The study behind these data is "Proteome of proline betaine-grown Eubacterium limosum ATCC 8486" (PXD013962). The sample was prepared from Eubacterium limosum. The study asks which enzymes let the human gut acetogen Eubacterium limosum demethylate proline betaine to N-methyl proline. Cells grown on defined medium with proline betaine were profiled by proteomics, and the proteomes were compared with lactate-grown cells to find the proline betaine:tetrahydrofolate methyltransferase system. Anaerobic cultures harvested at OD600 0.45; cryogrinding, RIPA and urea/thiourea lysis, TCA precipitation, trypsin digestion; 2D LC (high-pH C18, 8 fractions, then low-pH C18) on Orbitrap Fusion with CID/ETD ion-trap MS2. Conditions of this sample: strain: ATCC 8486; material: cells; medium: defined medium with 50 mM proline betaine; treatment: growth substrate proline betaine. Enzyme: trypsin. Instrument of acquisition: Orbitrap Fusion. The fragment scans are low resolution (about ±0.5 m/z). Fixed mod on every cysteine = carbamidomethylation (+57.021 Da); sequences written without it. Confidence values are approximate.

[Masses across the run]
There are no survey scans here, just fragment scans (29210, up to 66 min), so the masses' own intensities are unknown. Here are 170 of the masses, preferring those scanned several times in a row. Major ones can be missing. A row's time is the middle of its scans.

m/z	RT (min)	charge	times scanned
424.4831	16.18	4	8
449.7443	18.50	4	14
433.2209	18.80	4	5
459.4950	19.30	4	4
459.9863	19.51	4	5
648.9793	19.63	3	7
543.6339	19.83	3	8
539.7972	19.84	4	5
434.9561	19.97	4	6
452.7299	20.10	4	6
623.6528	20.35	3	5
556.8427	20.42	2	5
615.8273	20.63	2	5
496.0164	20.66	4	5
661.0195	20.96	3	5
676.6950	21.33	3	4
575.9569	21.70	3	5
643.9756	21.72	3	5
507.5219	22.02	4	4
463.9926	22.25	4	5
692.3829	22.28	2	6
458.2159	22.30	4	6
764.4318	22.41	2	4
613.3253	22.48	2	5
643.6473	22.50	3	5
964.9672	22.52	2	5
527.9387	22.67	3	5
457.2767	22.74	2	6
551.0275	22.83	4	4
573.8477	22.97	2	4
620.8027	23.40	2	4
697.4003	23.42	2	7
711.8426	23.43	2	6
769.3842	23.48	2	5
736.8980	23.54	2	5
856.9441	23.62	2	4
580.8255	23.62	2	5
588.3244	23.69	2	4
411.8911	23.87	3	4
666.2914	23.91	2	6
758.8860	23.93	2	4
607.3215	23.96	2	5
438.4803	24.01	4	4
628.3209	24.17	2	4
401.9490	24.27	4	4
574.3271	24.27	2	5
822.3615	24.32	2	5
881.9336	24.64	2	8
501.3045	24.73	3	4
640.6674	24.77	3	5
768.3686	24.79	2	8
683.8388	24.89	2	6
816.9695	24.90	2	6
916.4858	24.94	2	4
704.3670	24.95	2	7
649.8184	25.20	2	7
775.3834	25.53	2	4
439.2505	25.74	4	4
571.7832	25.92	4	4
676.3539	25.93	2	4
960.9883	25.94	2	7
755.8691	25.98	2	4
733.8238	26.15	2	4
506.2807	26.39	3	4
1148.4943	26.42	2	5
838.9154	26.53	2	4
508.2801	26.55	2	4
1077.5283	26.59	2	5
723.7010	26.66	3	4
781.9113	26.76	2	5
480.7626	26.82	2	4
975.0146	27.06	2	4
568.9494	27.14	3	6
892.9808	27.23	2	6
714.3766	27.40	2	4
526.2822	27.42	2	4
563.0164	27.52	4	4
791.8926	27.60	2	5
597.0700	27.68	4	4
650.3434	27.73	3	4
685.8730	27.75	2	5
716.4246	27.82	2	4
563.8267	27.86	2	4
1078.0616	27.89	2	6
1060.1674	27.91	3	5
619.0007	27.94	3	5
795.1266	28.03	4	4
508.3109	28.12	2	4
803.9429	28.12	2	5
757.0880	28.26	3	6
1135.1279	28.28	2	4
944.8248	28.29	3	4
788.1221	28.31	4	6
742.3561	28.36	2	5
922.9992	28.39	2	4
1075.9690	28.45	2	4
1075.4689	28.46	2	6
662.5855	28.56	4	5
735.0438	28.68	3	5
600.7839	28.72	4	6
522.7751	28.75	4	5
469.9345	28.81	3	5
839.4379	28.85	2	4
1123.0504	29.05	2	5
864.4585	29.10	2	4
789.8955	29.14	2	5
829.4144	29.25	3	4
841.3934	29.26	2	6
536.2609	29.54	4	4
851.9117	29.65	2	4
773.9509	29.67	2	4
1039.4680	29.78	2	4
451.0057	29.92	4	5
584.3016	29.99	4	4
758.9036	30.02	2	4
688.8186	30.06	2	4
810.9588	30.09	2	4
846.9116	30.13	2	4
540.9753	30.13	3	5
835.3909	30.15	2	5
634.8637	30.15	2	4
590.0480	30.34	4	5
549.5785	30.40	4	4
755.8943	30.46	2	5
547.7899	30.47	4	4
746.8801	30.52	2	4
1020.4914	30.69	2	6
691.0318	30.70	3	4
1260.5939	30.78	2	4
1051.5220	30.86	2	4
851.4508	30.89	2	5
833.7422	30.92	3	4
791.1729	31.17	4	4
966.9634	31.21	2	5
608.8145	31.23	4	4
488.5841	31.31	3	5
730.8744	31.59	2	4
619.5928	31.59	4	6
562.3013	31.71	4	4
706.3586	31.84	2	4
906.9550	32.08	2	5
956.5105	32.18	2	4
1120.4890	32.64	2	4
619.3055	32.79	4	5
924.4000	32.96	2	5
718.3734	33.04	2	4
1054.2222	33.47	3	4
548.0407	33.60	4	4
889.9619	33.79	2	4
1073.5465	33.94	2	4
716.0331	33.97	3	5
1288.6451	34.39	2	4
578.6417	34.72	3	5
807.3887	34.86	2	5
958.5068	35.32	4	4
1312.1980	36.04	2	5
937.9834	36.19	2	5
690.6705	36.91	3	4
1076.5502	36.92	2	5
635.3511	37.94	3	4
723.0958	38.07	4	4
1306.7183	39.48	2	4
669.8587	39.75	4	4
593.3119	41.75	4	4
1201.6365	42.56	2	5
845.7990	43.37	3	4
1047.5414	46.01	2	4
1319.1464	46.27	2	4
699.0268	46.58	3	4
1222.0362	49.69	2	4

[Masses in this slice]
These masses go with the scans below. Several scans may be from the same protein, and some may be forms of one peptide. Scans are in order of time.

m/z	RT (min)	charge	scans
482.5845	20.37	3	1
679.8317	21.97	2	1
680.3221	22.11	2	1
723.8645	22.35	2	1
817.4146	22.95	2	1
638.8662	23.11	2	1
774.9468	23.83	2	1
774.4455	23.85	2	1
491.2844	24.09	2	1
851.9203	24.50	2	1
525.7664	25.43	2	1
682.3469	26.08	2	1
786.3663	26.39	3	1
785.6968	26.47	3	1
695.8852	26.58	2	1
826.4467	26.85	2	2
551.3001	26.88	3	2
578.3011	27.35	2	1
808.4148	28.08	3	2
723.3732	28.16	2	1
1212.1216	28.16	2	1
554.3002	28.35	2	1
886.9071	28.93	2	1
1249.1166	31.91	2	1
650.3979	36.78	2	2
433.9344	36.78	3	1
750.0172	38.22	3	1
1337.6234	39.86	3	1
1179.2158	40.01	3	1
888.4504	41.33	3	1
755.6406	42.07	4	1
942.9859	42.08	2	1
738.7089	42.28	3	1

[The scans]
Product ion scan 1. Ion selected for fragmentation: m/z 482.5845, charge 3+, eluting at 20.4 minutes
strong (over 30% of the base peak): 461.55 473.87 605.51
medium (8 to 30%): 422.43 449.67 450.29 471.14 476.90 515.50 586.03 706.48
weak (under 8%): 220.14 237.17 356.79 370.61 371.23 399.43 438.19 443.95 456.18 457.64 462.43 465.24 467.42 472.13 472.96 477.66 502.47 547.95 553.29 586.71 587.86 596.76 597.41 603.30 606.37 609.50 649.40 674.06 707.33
Peptide call: VHDNHHGFTLLR
Reliability: 99%
Peak annotations: 502.47 [y4]; 649.40 [y5]; 706.48 [y6]; 422.43 [y7++]; 547.95 [y9++]; 605.51 [y10++]; 674.06 [y11++]; 449.67 [y11+++]; 237.17 [b2]; 603.30 [b5]; 476.90 [precursor-H2O+++]; 707.33 [y6 13C]

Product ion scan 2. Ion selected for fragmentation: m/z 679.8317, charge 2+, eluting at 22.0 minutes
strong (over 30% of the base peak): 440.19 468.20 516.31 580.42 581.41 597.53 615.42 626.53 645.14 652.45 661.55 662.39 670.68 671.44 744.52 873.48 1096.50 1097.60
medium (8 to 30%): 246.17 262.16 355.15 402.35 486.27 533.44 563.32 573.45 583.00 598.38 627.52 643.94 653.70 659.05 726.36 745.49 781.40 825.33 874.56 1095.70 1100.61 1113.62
Peptide call: EENIEEVNGVAR
Reliability: 99%
Peak annotations: 246.17 [y2]; 402.35 [y4]; 516.31 [y5]; 615.42 [y6]; 744.52 [y7]; 873.48 [y8]; 1100.61 [y10]; 486.27 [b4]; 1113.62 [b10]; 355.15 [b3-H2O]; 468.20 [b4-H2O]; 726.36 [b6-H2O]; 825.33 [b7-H2O]; 1096.50 [b10-NH3]; 670.68 [precursor-H2O++]; 745.49 [y7 13C]; 874.56 [y8 13C]

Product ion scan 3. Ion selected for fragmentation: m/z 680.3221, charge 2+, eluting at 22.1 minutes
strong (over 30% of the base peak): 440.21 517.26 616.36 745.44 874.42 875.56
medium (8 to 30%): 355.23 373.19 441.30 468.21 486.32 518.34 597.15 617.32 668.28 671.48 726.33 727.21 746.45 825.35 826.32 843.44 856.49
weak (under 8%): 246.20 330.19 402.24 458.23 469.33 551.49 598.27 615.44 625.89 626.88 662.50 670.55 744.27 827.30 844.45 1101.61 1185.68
Relative to scan 2, the neutral mass is about 0.98 Da heavier. Shared peaks include scan 2's b4, y2 and y4.
Peptide call: EENIEEVN[Deamidated]GVAR
Reliability: 98%
Peak annotations: 246.20 [y2]; 402.24 [y4]; 517.26 [y5]; 616.36 [y6]; 745.44 [y7]; 874.42 [y8]; 1101.61 [y10]; 551.49 [y10++]; 373.19 [b3]; 486.32 [b4]; 615.44 [b5]; 744.27 [b6]; 843.44 [b7]; 1185.68 [b11]; 856.49 [y8-H2O]; 355.23 [b3-H2O]; 468.21 [b4-H2O]; 597.15 [b5-H2O]; 726.33 [b6-H2O]; 825.35 [b7-H2O]; 458.23 [a4]; 671.48 [precursor-H2O++]; 518.34 [y5 13C]; 617.32 [y6 13C]; 727.21 [b6-H2O 13C]; 746.45 [y7 13C]; 844.45 [b7 13C]; 875.56 [y8 13C]

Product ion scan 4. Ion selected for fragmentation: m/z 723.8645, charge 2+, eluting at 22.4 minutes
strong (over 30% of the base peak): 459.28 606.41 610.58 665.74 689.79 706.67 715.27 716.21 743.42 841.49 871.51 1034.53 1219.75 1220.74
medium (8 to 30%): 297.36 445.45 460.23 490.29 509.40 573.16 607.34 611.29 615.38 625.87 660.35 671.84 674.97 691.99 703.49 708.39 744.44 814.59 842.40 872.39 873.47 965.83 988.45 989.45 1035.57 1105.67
Peptide call: VQGGAYGAHFGINR
Reliability: 99%
Peak annotations: 459.28 [y4]; 606.41 [y5]; 743.42 [y6]; 814.59 [y7]; 871.51 [y8]; 1034.53 [y9]; 1105.67 [y10]; 1219.75 [y12]; 610.58 [y12++]; 841.49 [b9]; 988.45 [b10]; 615.38 [b7-H2O]; 715.27 [precursor-H2O++]; 607.34 [y5 13C]; 744.44 [y6 13C]; 842.40 [b9 13C]; 872.39 [y8 13C]; 1035.57 [y9 13C]; 1220.74 [y12 13C]

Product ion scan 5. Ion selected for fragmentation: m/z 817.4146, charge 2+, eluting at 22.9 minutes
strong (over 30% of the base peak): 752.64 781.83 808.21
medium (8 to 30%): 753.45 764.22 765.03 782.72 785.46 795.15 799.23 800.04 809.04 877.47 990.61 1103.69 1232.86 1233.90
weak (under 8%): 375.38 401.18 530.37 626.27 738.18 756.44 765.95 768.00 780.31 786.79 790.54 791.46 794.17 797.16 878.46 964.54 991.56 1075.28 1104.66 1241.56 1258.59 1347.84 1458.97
Peptide call: ERDEILGTTNESLR via the M+1 peak
Reliability: 99%
Peak annotations: 375.38 [y3]; 877.47 [y8]; 990.61 [y9]; 1103.69 [y10]; 1232.86 [y11]; 1347.84 [y12]; 752.64 [y13++]; 401.18 [b3]; 530.37 [b4]; 756.44 [b6]; 1258.59 [b11]; 1458.97 [b13]; 626.27 [b5-NH3]; 1241.56 [b11-NH3]; 785.46 [a7]; 808.21 [precursor-H2O++]; 878.46 [y8 13C]; 991.56 [y9 13C]; 1104.66 [y10 13C]; 1233.90 [y11 13C]

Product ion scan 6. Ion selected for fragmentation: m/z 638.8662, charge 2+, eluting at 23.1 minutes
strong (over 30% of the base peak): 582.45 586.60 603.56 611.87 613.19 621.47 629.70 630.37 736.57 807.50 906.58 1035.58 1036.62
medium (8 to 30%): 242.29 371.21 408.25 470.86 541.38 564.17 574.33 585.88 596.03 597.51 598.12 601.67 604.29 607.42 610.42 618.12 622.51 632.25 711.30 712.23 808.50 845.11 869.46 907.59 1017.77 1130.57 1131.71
Peptide call: LKEVANTIFNK
Reliability: 99%
Peak annotations: 408.25 [y3]; 736.57 [y6]; 807.50 [y7]; 906.58 [y8]; 1035.58 [y9]; 582.45 [y10++]; 242.29 [b2]; 371.21 [b3]; 541.38 [b5]; 869.46 [b8]; 1130.57 [b10]; 629.70 [precursor-H2O++]; 808.50 [y7 13C]; 907.59 [y8 13C]; 1036.62 [y9 13C]

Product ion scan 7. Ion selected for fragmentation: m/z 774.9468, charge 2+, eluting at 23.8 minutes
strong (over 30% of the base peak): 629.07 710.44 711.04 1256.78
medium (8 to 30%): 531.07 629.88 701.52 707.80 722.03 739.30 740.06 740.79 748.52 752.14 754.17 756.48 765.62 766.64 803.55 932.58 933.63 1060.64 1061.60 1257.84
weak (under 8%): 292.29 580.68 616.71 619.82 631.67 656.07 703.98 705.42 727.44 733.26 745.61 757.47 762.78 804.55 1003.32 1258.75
Peptide call: KYPVKEPFVELAK via the M+1 peak
Reliability: 99%
Peak annotations: 803.55 [y7]; 932.58 [y8]; 1060.64 [y9]; 531.07 [y9++]; 580.68 [y10++]; 1256.78 [y11]; 629.07 [y11++]; 710.44 [y12++]; 292.29 [b2]; 745.61 [b6]; 619.82 [y11-H2O++]; 727.44 [b6-H2O]; 701.52 [b12++ or y12-H2O++]; 765.62 [precursor-H2O++]; 804.55 [y7 13C]; 1061.60 [y9 13C]; 1257.84 [y11 13C]

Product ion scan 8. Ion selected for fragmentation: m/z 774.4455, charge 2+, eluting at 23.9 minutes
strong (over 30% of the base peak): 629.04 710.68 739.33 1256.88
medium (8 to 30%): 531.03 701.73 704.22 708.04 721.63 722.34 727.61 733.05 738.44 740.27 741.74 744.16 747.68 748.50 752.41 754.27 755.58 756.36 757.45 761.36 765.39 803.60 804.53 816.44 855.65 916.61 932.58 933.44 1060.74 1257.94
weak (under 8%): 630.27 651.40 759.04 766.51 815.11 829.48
Peptide call: KYPVKEPFVELAK
Reliability: 99%
Peak annotations: 803.60 [y7]; 932.58 [y8]; 1060.74 [y9]; 531.03 [y9++]; 1256.88 [y11]; 629.04 [y11++]; 710.68 [y12++]; 727.61 [b6-H2O]; 701.73 [b12++ or y12-H2O++]; 765.39 [precursor-H2O++]; 804.53 [y7 13C]; 933.44 [y8 13C]; 1257.94 [y11 13C]

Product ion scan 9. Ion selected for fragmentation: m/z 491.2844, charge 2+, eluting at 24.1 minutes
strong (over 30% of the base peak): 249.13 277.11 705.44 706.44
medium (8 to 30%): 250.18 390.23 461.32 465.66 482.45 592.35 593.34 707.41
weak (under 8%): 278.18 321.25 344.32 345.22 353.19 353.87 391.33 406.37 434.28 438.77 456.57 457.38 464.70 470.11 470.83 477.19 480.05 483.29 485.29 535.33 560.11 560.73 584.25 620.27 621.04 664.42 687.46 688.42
Peptide call: YIIGTISSK
Reliability: 99%
Peak annotations: 535.33 [y5]; 592.35 [y6]; 705.44 [y7]; 277.11 [b2]; 390.23 [b3]; 249.13 [a2]; 482.45 [precursor-H2O++]; 391.33 [b3 13C]; 593.34 [y6 13C]; 706.44 [y7 13C]

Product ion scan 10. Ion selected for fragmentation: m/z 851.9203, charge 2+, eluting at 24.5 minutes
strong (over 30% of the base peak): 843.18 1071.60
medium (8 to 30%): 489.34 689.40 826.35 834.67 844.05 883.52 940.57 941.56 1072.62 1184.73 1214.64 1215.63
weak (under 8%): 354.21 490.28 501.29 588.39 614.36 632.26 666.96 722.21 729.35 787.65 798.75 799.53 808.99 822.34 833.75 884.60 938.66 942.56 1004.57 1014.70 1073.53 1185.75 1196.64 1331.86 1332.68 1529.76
Peptide call: ENQFLMGGHTVSVQR
Reliability: 99%
Peak annotations: 489.34 [y4]; 588.39 [y5]; 689.40 [y6]; 826.35 [y7]; 883.52 [y8]; 940.57 [y9]; 1071.60 [y10]; 1184.73 [y11]; 1331.86 [y12]; 787.65 [y14++]; 632.26 [b5]; 1014.70 [b9]; 1214.64 [b11]; 354.21 [b3-H2O]; 501.29 [b4-H2O]; 614.36 [b5-H2O]; 1196.64 [b11-H2O]; 843.18 [precursor-H2O++]; 490.28 [y4 13C]; 884.60 [y8 13C]; 941.56 [y9 13C]; 1072.62 [y10 13C]; 1185.75 [y11 13C]; 1215.63 [b11 13C]; 1332.68 [y12 13C]

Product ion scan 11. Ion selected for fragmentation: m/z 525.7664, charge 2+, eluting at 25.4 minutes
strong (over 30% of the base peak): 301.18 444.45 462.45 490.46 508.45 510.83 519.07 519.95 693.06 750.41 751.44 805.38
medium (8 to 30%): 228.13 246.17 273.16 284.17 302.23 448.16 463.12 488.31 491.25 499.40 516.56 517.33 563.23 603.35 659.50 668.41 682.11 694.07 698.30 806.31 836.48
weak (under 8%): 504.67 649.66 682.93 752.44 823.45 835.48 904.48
Peptide call: YHFDLEVK
Reliability: 99%
Peak annotations: 246.17 [y2]; 488.31 [y4]; 603.35 [y5]; 750.41 [y6]; 444.45 [y7++]; 301.18 [b2]; 448.16 [b3]; 563.23 [b4]; 805.38 [b6]; 904.48 [b7]; 228.13 [y2-H2O]; 273.16 [a2]; 751.44 [y6 13C]; 806.31 [b6 13C]

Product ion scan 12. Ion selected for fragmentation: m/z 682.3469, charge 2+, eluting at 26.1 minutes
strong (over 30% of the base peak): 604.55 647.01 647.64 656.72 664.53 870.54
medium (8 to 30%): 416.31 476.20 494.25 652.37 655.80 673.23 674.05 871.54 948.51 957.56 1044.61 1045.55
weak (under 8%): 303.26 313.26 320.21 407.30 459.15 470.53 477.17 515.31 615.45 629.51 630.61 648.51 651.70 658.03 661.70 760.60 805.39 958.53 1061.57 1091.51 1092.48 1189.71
Peptide call: GVYSSPEEVLQR
Reliability: 99%
Peak annotations: 303.26 [y2]; 416.31 [y3]; 515.31 [y4]; 870.54 [y7]; 957.56 [y8]; 1044.61 [y9]; 604.55 [y10++]; 320.21 [b3]; 407.30 [b4]; 494.25 [b5]; 948.51 [b9]; 1061.57 [b10]; 476.20 [b5-H2O]; 673.23 [precursor-H2O++]; 477.17 [b5-H2O 13C]; 871.54 [y7 13C]; 958.53 [y8 13C]; 1045.55 [y9 13C]

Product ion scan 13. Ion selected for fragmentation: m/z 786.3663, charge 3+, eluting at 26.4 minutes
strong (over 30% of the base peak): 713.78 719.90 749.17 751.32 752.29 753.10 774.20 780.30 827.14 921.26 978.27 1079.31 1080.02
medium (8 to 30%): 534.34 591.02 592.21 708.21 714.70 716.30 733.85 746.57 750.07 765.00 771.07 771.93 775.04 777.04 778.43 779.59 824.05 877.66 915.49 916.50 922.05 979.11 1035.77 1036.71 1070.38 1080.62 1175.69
Peptide call: TPSDNSTGVAHIMEHSVLCGSR via the M+2 peak
Reliability: 98%
Peak annotations: 592.21 [y5]; 778.43 [y7]; 915.49 [y8]; 1175.69 [y10]; 713.78 [y12++]; 749.17 [y13++]; 827.14 [y15++]; 877.66 [y16++]; 921.26 [y17++]; 978.27 [y18++]; 1035.77 [y19++]; 1079.31 [y20++]; 719.90 [y20+++]; 752.29 [y21+++]; 534.34 [b11++]; 591.02 [b12++]; 824.05 [b16-H2O++]; 916.50 [y8 13C]

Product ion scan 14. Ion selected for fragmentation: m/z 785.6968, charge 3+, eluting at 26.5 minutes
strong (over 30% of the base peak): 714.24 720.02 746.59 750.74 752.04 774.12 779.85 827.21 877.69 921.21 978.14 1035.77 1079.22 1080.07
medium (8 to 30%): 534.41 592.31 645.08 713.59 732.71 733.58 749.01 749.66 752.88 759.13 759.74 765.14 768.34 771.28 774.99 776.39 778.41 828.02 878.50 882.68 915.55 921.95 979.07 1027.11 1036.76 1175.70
Peptide call: TPSDNSTGVAHIMEHSVLCGSR
Reliability: 99%
Peak annotations: 592.31 [y5]; 778.41 [y7]; 915.55 [y8]; 1175.70 [y10]; 645.08 [y11++]; 713.59 [y12++]; 749.01 [y13++]; 827.21 [y15++]; 877.69 [y16++]; 921.21 [y17++]; 978.14 [y18++]; 1035.77 [y19++]; 1079.22 [y20++]; 720.02 [y20+++]; 752.04 [y21+++]; 534.41 [b11++]; 882.68 [b17++]; 779.85 [precursor-H2O+++]

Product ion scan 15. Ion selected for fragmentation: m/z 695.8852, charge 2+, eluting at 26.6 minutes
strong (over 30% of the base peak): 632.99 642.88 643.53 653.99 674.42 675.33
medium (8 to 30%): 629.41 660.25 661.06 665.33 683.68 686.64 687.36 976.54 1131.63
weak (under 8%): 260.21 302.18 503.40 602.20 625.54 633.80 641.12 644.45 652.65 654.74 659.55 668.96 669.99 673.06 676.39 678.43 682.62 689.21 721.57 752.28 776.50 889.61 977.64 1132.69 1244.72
Peptide call: GMIISITGDKDLK
Reliability: 99%
Peak annotations: 260.21 [y2]; 503.40 [y4]; 776.50 [y7]; 889.61 [y8]; 976.54 [y9]; 302.18 [b3]; 1131.63 [b11]; 1244.72 [b12]; 686.64 [precursor-H2O++]; 977.64 [y9 13C]; 1132.69 [b11 13C]

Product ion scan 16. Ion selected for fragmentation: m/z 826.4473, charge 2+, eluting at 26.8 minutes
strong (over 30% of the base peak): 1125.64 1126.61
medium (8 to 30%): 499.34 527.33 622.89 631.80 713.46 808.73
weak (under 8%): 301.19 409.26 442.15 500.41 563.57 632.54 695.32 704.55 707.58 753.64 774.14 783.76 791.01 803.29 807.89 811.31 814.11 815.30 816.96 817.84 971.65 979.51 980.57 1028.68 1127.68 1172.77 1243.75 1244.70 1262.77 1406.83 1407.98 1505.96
Peptide call: LLYHPGYTGGIAYVK
Reliability: 99%
Peak annotations: 409.26 [y3]; 707.58 [y7]; 808.73 [y8]; 971.65 [y9]; 1028.68 [y10]; 1125.64 [y11]; 563.57 [y11++]; 1262.77 [y12]; 631.80 [y12++]; 713.46 [y13++]; 527.33 [b4]; 1172.77 [b11]; 1243.75 [b12]; 1406.83 [b13]; 1505.96 [b14]; 632.54 [y6-H2O]; 499.34 [a4]; 1126.61 [y11 13C]; 1407.98 [b13 13C]

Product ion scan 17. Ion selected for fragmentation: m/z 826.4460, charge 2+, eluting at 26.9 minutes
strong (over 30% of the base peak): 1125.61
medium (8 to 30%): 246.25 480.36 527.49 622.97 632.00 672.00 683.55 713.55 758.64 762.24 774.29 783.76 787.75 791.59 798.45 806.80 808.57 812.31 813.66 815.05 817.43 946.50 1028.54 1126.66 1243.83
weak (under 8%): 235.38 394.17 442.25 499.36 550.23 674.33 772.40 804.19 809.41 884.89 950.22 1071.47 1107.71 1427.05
The same precursor as scan 16 and at about the same time. The peaks in common include that scan's b4, b12, y8, y10, y11, y12++ and y13++.
Peptide call: LLYHPGYTGGIAYVK
Reliability: 99%
Peak annotations: 246.25 [y2]; 480.36 [y4]; 808.57 [y8]; 1028.54 [y10]; 1125.61 [y11]; 632.00 [y12++]; 713.55 [y13++]; 527.49 [b4]; 1243.83 [b12]; 791.59 [y8-NH3]; 1107.71 [y11-H2O]; 499.36 [a4]; 817.43 [precursor-H2O++]; 809.41 [y8 13C]; 1126.66 [y11 13C]

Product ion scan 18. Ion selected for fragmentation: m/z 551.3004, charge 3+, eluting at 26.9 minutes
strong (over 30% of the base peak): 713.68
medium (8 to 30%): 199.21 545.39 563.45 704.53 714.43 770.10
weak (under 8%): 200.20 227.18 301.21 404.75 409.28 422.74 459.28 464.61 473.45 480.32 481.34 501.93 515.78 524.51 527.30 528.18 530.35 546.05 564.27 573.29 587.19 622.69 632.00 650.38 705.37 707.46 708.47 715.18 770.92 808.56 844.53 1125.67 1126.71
The same neutral mass as scan 16, in a different charge state and at about the same time. The peaks in common include scan 16's b4, y3, y7, y8, y11, y11++, y12++ and y13++.
Peptide call: LLYHPGYTGGIAYVK
Reliability: 99%
Peak annotations: 409.28 [y3]; 480.32 [y4]; 650.38 [y6]; 707.46 [y7]; 808.56 [y8]; 404.75 [y8++]; 1125.67 [y11]; 563.45 [y11++]; 632.00 [y12++]; 713.68 [y13++]; 770.10 [y14++]; 227.18 [b2]; 527.30 [b4]; 844.53 [b7]; 473.45 [b8++]; 501.93 [b9++]; 199.21 [a2]; 545.39 [precursor-H2O+++]; 481.34 [y4 13C]; 708.47 [y7 13C]; 1126.71 [y11 13C]

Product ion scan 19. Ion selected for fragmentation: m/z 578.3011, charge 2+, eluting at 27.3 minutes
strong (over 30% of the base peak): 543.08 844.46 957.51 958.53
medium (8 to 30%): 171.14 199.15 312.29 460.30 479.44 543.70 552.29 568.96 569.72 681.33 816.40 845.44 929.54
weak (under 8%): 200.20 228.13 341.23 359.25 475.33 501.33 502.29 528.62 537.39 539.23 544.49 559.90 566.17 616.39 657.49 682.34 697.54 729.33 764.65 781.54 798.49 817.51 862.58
Peptide call: VVLYEEEFK
Reliability: 99%
Peak annotations: 552.29 [y4]; 681.33 [y5]; 341.23 [y5++]; 844.46 [y6]; 957.51 [y7]; 479.44 [y7++]; 199.15 [b2]; 312.29 [b3]; 475.33 [b4]; 862.58 [b7]; 171.14 [a2]; 682.34 [y5 13C]; 845.44 [y6 13C]; 958.53 [y7 13C]

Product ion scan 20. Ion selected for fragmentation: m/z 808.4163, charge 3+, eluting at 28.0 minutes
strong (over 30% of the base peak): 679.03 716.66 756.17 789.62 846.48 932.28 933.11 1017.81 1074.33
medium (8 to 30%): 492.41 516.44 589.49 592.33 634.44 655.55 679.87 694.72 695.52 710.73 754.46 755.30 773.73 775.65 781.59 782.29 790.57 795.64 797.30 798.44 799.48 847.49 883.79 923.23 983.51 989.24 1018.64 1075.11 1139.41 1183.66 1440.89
Peptide call: YLLGNPHQAFVSIHPDSSLAEK
Reliability: 99%
Peak annotations: 634.44 [y6]; 846.48 [y8]; 983.51 [y9]; 492.41 [y9++]; 1183.66 [y11]; 592.33 [y11++]; 883.79 [y16++]; 589.49 [y16+++]; 932.28 [y17++]; 989.24 [y18++]; 1017.81 [y19++]; 679.03 [y19+++]; 1074.33 [y20++]; 716.66 [y20+++]; 795.64 [b7]; 1440.89 [b13]; 789.62 [b14++]; 1139.41 [b21++]; 655.55 [b12-H2O++ or b18+++]; 923.23 [y17-H2O++ or b8]; 847.49 [y8 13C]

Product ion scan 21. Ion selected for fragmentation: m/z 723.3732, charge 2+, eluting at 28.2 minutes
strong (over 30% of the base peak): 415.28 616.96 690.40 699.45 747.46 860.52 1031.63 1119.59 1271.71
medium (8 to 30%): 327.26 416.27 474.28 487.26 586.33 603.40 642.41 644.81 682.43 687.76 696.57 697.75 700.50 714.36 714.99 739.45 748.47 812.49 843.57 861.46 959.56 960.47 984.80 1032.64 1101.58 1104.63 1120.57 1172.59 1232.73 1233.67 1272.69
Peptide call: NVLCVIGSEEAVR
Reliability: 99%
Peak annotations: 474.28 [y4]; 603.40 [y5]; 690.40 [y6]; 747.46 [y7]; 860.52 [y8]; 959.56 [y9]; 1119.59 [y10]; 1232.73 [y11]; 616.96 [y11++]; 327.26 [b3]; 487.26 [b4]; 586.33 [b5]; 699.45 [b6]; 843.57 [b8]; 1101.58 [b10]; 1172.59 [b11]; 1271.71 [b12]; 682.43 [b6-NH3]; 739.45 [b7-NH3]; 714.36 [precursor-H2O++]; 700.50 [b6 13C]; 748.47 [y7 13C]; 861.46 [y8 13C]; 960.47 [y9 13C]; 1120.57 [y10 13C]; 1233.67 [y11 13C]; 1272.69 [b12 13C]

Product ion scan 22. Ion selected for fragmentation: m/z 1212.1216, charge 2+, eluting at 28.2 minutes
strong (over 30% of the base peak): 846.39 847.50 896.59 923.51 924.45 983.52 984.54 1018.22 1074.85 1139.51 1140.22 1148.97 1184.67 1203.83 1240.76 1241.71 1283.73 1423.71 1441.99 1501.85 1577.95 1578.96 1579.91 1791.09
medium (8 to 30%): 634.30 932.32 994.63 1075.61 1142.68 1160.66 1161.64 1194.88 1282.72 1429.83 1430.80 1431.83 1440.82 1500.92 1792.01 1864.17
The same neutral mass as scan 20, in a different charge state and at about the same time. Shared peaks include scan 20's b13, y6, y8, y9 and y17++.
Peptide call: YLLGNPHQAFVSIHPDSSLAEK
Reliability: 90%
Peak annotations: 634.30 [y6]; 846.39 [y8]; 983.52 [y9]; 1282.72 [y12]; 1429.83 [y13]; 1500.92 [y14]; 932.32 [y17++]; 923.51 [b8]; 994.63 [b9]; 1240.76 [b11]; 1440.82 [b13]; 1577.95 [b14]; 847.50 [y8 13C]; 1430.80 [y13 13C]

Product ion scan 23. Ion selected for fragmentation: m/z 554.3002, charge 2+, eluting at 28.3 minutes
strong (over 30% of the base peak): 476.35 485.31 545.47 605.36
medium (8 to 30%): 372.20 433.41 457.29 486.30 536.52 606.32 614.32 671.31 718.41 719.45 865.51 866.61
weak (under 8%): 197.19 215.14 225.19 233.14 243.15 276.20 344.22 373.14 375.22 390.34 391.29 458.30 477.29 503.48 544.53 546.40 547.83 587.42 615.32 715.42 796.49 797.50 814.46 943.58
Peptide call: ELFIETVEK
Reliability: 99%
Peak annotations: 276.20 [y2]; 375.22 [y3]; 476.35 [y4]; 605.36 [y5]; 718.41 [y6]; 865.51 [y7]; 433.41 [y7++]; 243.15 [b2]; 390.34 [b3]; 587.42 [y5-H2O]; 225.19 [b2-H2O]; 372.20 [b3-H2O]; 485.31 [b4-H2O]; 614.32 [b5-H2O]; 715.42 [b6-H2O]; 814.46 [b7-H2O]; 943.58 [b8-H2O]; 215.14 [a2]; 545.47 [precursor-H2O++]; 373.14 [b3-H2O 13C]; 391.29 [b3 13C]; 477.29 [y4 13C]; 486.30 [b4-H2O 13C]; 606.32 [y5 13C]; 615.32 [b5-H2O 13C]; 719.45 [y6 13C]; 866.61 [y7 13C]

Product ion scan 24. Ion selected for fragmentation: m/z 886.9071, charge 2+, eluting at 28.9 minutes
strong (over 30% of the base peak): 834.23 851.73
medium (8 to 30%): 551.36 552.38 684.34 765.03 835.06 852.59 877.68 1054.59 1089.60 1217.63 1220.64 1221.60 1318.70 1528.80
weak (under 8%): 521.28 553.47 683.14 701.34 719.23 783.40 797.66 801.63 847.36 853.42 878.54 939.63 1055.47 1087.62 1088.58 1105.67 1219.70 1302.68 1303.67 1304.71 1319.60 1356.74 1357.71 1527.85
Peptide call: EDPITYN[Deamidated]GVVYNEMK
Reliability: 99%
Peak annotations: 521.28 [y4]; 684.34 [y5]; 783.40 [y6]; 939.63 [y8]; 1054.59 [y9]; 1217.63 [y10]; 1318.70 [y11]; 1528.80 [y13]; 765.03 [y13++]; 834.23 [b7]; 1089.60 [b10]; 701.34 [b6-H2O]; 877.68 [precursor-H2O++]; 835.06 [b7 13C]; 1055.47 [y9 13C]; 1319.60 [y11 13C]

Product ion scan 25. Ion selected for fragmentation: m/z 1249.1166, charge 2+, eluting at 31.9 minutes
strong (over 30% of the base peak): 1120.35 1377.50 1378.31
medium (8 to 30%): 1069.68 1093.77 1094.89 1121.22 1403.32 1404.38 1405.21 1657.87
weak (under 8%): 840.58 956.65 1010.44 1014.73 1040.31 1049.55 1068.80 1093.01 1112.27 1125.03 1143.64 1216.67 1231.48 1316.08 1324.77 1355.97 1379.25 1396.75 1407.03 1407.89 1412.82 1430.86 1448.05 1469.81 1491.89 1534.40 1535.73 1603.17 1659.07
Peptide call: LNQEIEISTGGISSSVETYDNIK
Reliability: 60%
Peak annotations: 1469.81 [y14]; 1657.87 [y16]; 840.58 [b7]; 1010.44 [b9-H2O]; 1324.77 [b13-H2O]; 1659.07 [y16 13C]

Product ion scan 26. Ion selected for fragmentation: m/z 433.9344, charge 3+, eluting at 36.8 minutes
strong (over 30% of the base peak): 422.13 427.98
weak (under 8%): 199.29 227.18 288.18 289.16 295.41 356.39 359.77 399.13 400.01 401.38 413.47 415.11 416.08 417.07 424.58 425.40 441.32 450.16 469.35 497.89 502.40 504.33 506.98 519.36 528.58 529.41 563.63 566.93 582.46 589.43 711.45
Peptide call: LLELIESTILR
Reliability: 99%
Peak annotations: 288.18 [y2]; 401.38 [y3]; 589.43 [y5]; 295.41 [y5++]; 227.18 [b2]; 469.35 [b4]; 582.46 [b5]; 711.45 [b6]; 506.98 [b9++]; 497.89 [b9-H2O++]; 427.98 [precursor-H2O+++]

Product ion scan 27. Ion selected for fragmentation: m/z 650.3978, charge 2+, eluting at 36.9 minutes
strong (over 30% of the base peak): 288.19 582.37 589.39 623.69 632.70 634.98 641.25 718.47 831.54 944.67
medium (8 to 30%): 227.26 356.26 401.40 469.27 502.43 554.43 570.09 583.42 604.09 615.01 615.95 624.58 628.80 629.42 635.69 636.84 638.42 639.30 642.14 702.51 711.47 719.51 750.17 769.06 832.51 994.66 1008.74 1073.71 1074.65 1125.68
The same neutral mass as scan 26, at another charge and at about the same time. Recurring here: that scan's b2, b4, b5, b6, y2, y3 and y5.
Peptide call: LLELIESTILR
Reliability: 99%
Peak annotations: 288.19 [y2]; 401.40 [y3]; 502.43 [y4]; 589.39 [y5]; 718.47 [y6]; 831.54 [y7]; 944.67 [y8]; 1073.71 [y9]; 227.26 [b2]; 356.26 [b3]; 469.27 [b4]; 582.37 [b5]; 711.47 [b6]; 1125.68 [b10]; 994.66 [b9-H2O]; 554.43 [a5]; 641.25 [precursor-H2O++]; 583.42 [b5 13C]; 719.51 [y6 13C]; 832.51 [y7 13C]; 1074.65 [y9 13C]

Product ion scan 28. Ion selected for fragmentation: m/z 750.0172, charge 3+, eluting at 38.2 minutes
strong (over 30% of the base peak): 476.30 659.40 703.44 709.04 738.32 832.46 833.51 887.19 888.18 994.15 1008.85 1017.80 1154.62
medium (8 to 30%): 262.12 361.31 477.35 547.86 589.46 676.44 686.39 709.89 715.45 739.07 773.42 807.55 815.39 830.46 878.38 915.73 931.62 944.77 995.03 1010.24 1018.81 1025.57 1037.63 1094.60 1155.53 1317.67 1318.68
Peptide call: TLDAYNEAFEYVENLDVSR
Reliability: 99%
Peak annotations: 262.12 [y2]; 361.31 [y3]; 476.30 [y4]; 589.46 [y5]; 703.44 [y6]; 832.46 [y7]; 931.62 [y8]; 1094.60 [y9]; 547.86 [y9++]; 1017.80 [y17++]; 807.55 [b7]; 878.38 [b8]; 1025.57 [b9]; 1154.62 [b10]; 1317.67 [b11]; 659.40 [b11++]; 709.04 [b12++]; 773.42 [b13++]; 830.46 [b14++]; 887.19 [b15++]; 944.77 [b16++]; 994.15 [b17++]; 1037.63 [b18++]; 815.39 [y7-NH3]; 477.35 [y4 13C]; 833.51 [y7 13C]; 1155.53 [b10 13C]; 1318.68 [b11 13C]

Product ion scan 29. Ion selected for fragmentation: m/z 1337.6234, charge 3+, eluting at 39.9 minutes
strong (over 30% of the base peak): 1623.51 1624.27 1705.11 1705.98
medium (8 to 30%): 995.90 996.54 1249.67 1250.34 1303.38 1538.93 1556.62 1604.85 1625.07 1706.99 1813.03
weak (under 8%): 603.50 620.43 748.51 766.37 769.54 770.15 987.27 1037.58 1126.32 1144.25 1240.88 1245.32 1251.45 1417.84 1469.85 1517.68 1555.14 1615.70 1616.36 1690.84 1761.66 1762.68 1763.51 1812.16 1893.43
Peptide call: IFQTLYPDSIYGEESGGYPENIPDLTFEDFAAFHK
Reliability: 60%
Peak annotations: 769.54 [y13++]; 995.90 [y17++]; 1517.68 [y27++]; 1623.51 [y29++]; 1705.11 [y30++]; 1761.66 [y31++]; 1812.16 [y32++]; 603.50 [b5]; 766.37 [b6]; 748.51 [b6-H2O]; 1037.58 [a9]

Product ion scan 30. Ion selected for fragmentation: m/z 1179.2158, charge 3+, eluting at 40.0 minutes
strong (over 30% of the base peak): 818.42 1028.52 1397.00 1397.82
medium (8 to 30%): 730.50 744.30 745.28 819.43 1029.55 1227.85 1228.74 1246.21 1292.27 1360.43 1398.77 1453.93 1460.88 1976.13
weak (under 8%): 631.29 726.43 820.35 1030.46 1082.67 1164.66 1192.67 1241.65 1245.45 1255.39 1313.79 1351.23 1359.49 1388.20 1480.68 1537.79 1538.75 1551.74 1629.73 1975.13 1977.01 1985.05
Peptide call: ADIDSEIPIQVPFEEMAVASDSYPIPSDEDQK
Reliability: 60%
Peak annotations: 818.42 [y7]; 1028.52 [y9]; 1480.68 [y13]; 1551.74 [y14]; 1227.85 [y22++]; 1397.00 [y25++]; 631.29 [b6]; 744.30 [b7]; 1082.67 [b10]; 1985.05 [b18]; 726.43 [b7-H2O]; 1537.79 [b14-NH3]; 1245.45 [b23-H2O++]; 745.28 [b7 13C]; 819.43 [y7 13C]; 1029.55 [y9 13C]

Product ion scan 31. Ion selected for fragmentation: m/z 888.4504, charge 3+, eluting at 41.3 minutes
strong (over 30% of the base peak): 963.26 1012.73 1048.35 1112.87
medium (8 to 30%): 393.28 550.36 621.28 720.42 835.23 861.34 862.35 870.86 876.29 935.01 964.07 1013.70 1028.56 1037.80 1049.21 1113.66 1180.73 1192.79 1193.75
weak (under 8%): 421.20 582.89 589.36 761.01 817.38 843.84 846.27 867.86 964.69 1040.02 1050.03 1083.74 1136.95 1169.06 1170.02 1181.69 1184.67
Peptide call: EPVLEAVGSFLENLPDRDLETYR via the M+1 peak
Reliability: 90%
Peak annotations: 582.89 [y9++]; 761.01 [y12++]; 817.38 [y13++]; 963.26 [y16++]; 1012.73 [y17++]; 1169.06 [y20++]; 621.28 [b6-H2O]; 720.42 [b7-H2O]; 550.36 [b5-H2O or y4-H2O]; 1048.35 [y18++ or b19++]; 1112.87 [y19++ or b20++]

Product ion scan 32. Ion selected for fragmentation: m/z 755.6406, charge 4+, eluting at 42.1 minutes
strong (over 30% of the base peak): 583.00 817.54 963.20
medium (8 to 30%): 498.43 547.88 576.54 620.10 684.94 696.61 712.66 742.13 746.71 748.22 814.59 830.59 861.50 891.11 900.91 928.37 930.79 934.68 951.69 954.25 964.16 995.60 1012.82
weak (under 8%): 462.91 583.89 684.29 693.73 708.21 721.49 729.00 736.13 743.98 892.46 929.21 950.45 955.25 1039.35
Peptide call: DLKEPVLEAVGSFLENLPDRDLETYR via the M+1 peak
Reliability: 90%
Peak annotations: 583.00 [y9++]; 696.61 [y11++]; 817.54 [y13++]; 891.11 [y14++]; 934.68 [y15++]; 963.20 [y16++]; 1012.82 [y17++]; 462.91 [b8++]; 995.60 [b9]; 498.43 [b9++]; 547.88 [b10++]; 576.54 [b11++]; 620.10 [b12++]; 814.59 [b15++]; 928.37 [b17++]; 742.13 [y19+++ or b20+++]

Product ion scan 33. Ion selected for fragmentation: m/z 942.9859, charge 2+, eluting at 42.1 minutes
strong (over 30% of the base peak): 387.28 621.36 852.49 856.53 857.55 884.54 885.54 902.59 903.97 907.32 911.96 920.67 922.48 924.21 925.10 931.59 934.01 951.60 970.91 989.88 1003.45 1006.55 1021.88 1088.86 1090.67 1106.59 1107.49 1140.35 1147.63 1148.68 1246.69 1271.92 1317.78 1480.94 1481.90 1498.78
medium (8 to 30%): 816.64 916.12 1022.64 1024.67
Peptide call: EPVLEAVGSFLENLPDR
Reliability: 99%
Peak annotations: 387.28 [y3]; 856.53 [y7]; 1003.45 [y8]; 1090.67 [y9]; 1147.63 [y10]; 1246.69 [y11]; 1317.78 [y12]; 1498.78 [b14]; 621.36 [b6-H2O]; 934.01 [precursor-H2O++]; 1148.68 [y10 13C]

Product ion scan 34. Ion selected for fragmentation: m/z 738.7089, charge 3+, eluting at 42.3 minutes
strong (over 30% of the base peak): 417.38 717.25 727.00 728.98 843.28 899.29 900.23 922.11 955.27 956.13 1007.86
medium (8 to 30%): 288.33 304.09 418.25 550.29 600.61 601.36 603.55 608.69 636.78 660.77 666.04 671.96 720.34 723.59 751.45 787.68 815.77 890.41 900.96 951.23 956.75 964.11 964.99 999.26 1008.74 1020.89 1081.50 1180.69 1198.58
Peptide call: SLSPEELDDLVADTQALLER
Reliability: 90%
Peak annotations: 304.09 [y2]; 417.38 [y3]; 601.36 [y5]; 964.11 [y17++]; 1007.86 [y18++]; 288.33 [b3]; 550.29 [b10++]; 1198.58 [b11]; 843.28 [b16++]; 899.29 [b17++]; 1020.89 [b19++]; 1081.50 [b10-H2O]; 890.41 [b17-H2O++]; 418.25 [y3 13C]

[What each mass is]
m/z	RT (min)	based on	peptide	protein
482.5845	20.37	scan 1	VHDNHHGFTLLR	Peptidase M16 (A0AAC9W358)
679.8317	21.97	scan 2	EENIEEVNGVAR	Peptidase M16 (A0AAC9W358)
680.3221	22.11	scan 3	EENIEEVN[Deamidated]GVAR	Peptidase M16 (A0AAC9W358)
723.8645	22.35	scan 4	VQGGAYGAHFGINR	Peptidase M16 (A0AAC9W358)
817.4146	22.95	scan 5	ERDEILGTTNESLR via the M+1 peak	Peptidase M16 (A0AAC9W358)
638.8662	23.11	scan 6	LKEVANTIFNK	Peptidase M16 (A0AAC9W358)
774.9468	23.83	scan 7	KYPVKEPFVELAK via the M+1 peak	Peptidase M16 (A0AAC9W358)
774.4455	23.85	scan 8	KYPVKEPFVELAK	Peptidase M16 (A0AAC9W358)
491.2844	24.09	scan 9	YIIGTISSK	Peptidase M16 (A0AAC9W358)
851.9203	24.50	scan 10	ENQFLMGGHTVSVQR	Peptidase M16 (A0AAC9W358)
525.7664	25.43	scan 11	YHFDLEVK	Peptidase M16 (A0AAC9W358)
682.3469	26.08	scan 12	GVYSSPEEVLQR	Peptidase M16 (A0AAC9W358)
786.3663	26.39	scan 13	TPSDNSTGVAHIMEHSVLCGSR via the M+2 peak	Peptidase M16 (A0AAC9W358)
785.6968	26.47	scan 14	TPSDNSTGVAHIMEHSVLCGSR	Peptidase M16 (A0AAC9W358)
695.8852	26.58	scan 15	GMIISITGDKDLK	Peptidase M16 (A0AAC9W358)
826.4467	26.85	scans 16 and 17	LLYHPGYTGGIAYVK	Peptidase M16 (A0AAC9W358)
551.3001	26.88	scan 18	LLYHPGYTGGIAYVK	Peptidase M16 (A0AAC9W358)
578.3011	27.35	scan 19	VVLYEEEFK	Peptidase M16 (A0AAC9W358)
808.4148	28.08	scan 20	YLLGNPHQAFVSIHPDSSLAEK	Peptidase M16 (A0AAC9W358)
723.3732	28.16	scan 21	NVLCVIGSEEAVR	Peptidase M16 (A0AAC9W358)
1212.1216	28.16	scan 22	YLLGNPHQAFVSIHPDSSLAEK	Peptidase M16 (A0AAC9W358)
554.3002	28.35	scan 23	ELFIETVEK	Peptidase M16 (A0AAC9W358)
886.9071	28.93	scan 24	EDPITYN[Deamidated]GVVYNEMK	Peptidase M16 (A0AAC9W358)
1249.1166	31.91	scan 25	LNQEIEISTGGISSSVETYDNIK (uncertain)	Peptidase M16 (A0AAC9W358), if the peptide is right
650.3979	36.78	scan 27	LLELIESTILR	Peptidase M16 (A0AAC9W358)
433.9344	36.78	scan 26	LLELIESTILR	Peptidase M16 (A0AAC9W358)
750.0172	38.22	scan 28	TLDAYNEAFEYVENLDVSR	Peptidase M16 (A0AAC9W358)
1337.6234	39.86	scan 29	IFQTLYPDSIYGEESGGYPENIPDLTFEDFAAFHK (uncertain)	Peptidase M16 (A0AAC9W358), if the peptide is right
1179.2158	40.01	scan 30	ADIDSEIPIQVPFEEMAVASDSYPIPSDEDQK (uncertain)	Peptidase M16 (A0AAC9W358), if the peptide is right
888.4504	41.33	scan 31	EPVLEAVGSFLENLPDRDLETYR via the M+1 peak	Peptidase M16 (A0AAC9W358)
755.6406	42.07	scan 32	DLKEPVLEAVGSFLENLPDRDLETYR via the M+1 peak	Peptidase M16 (A0AAC9W358)
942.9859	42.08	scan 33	EPVLEAVGSFLENLPDR	Peptidase M16 (A0AAC9W358)
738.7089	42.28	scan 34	SLSPEELDDLVADTQALLER	Peptidase M16 (A0AAC9W358)

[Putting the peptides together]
- Scans 1, 2, 3, 4, 5, 6, 7, 8, 9, 10, 11, 12, 13, 14, 15, 16, 17, 18, 19, 20, 21, 22, 23, 24, 26, 27, 28, 31, 32, 33 and 34: 24 peptides of Peptidase M16 (B2M23_10215, A0AAC9W358). These scans cover residues 10-33, 62-96, 160-186, 366-374, 457-478, 493-512, 540-548, 552-566, 647-657, 678-692, 734-744, 746-789, 837-850, 867-885, 891-899, 928-941 and 954-966 of its 979 residues. Scans 25, 29 and 30 may belong here too.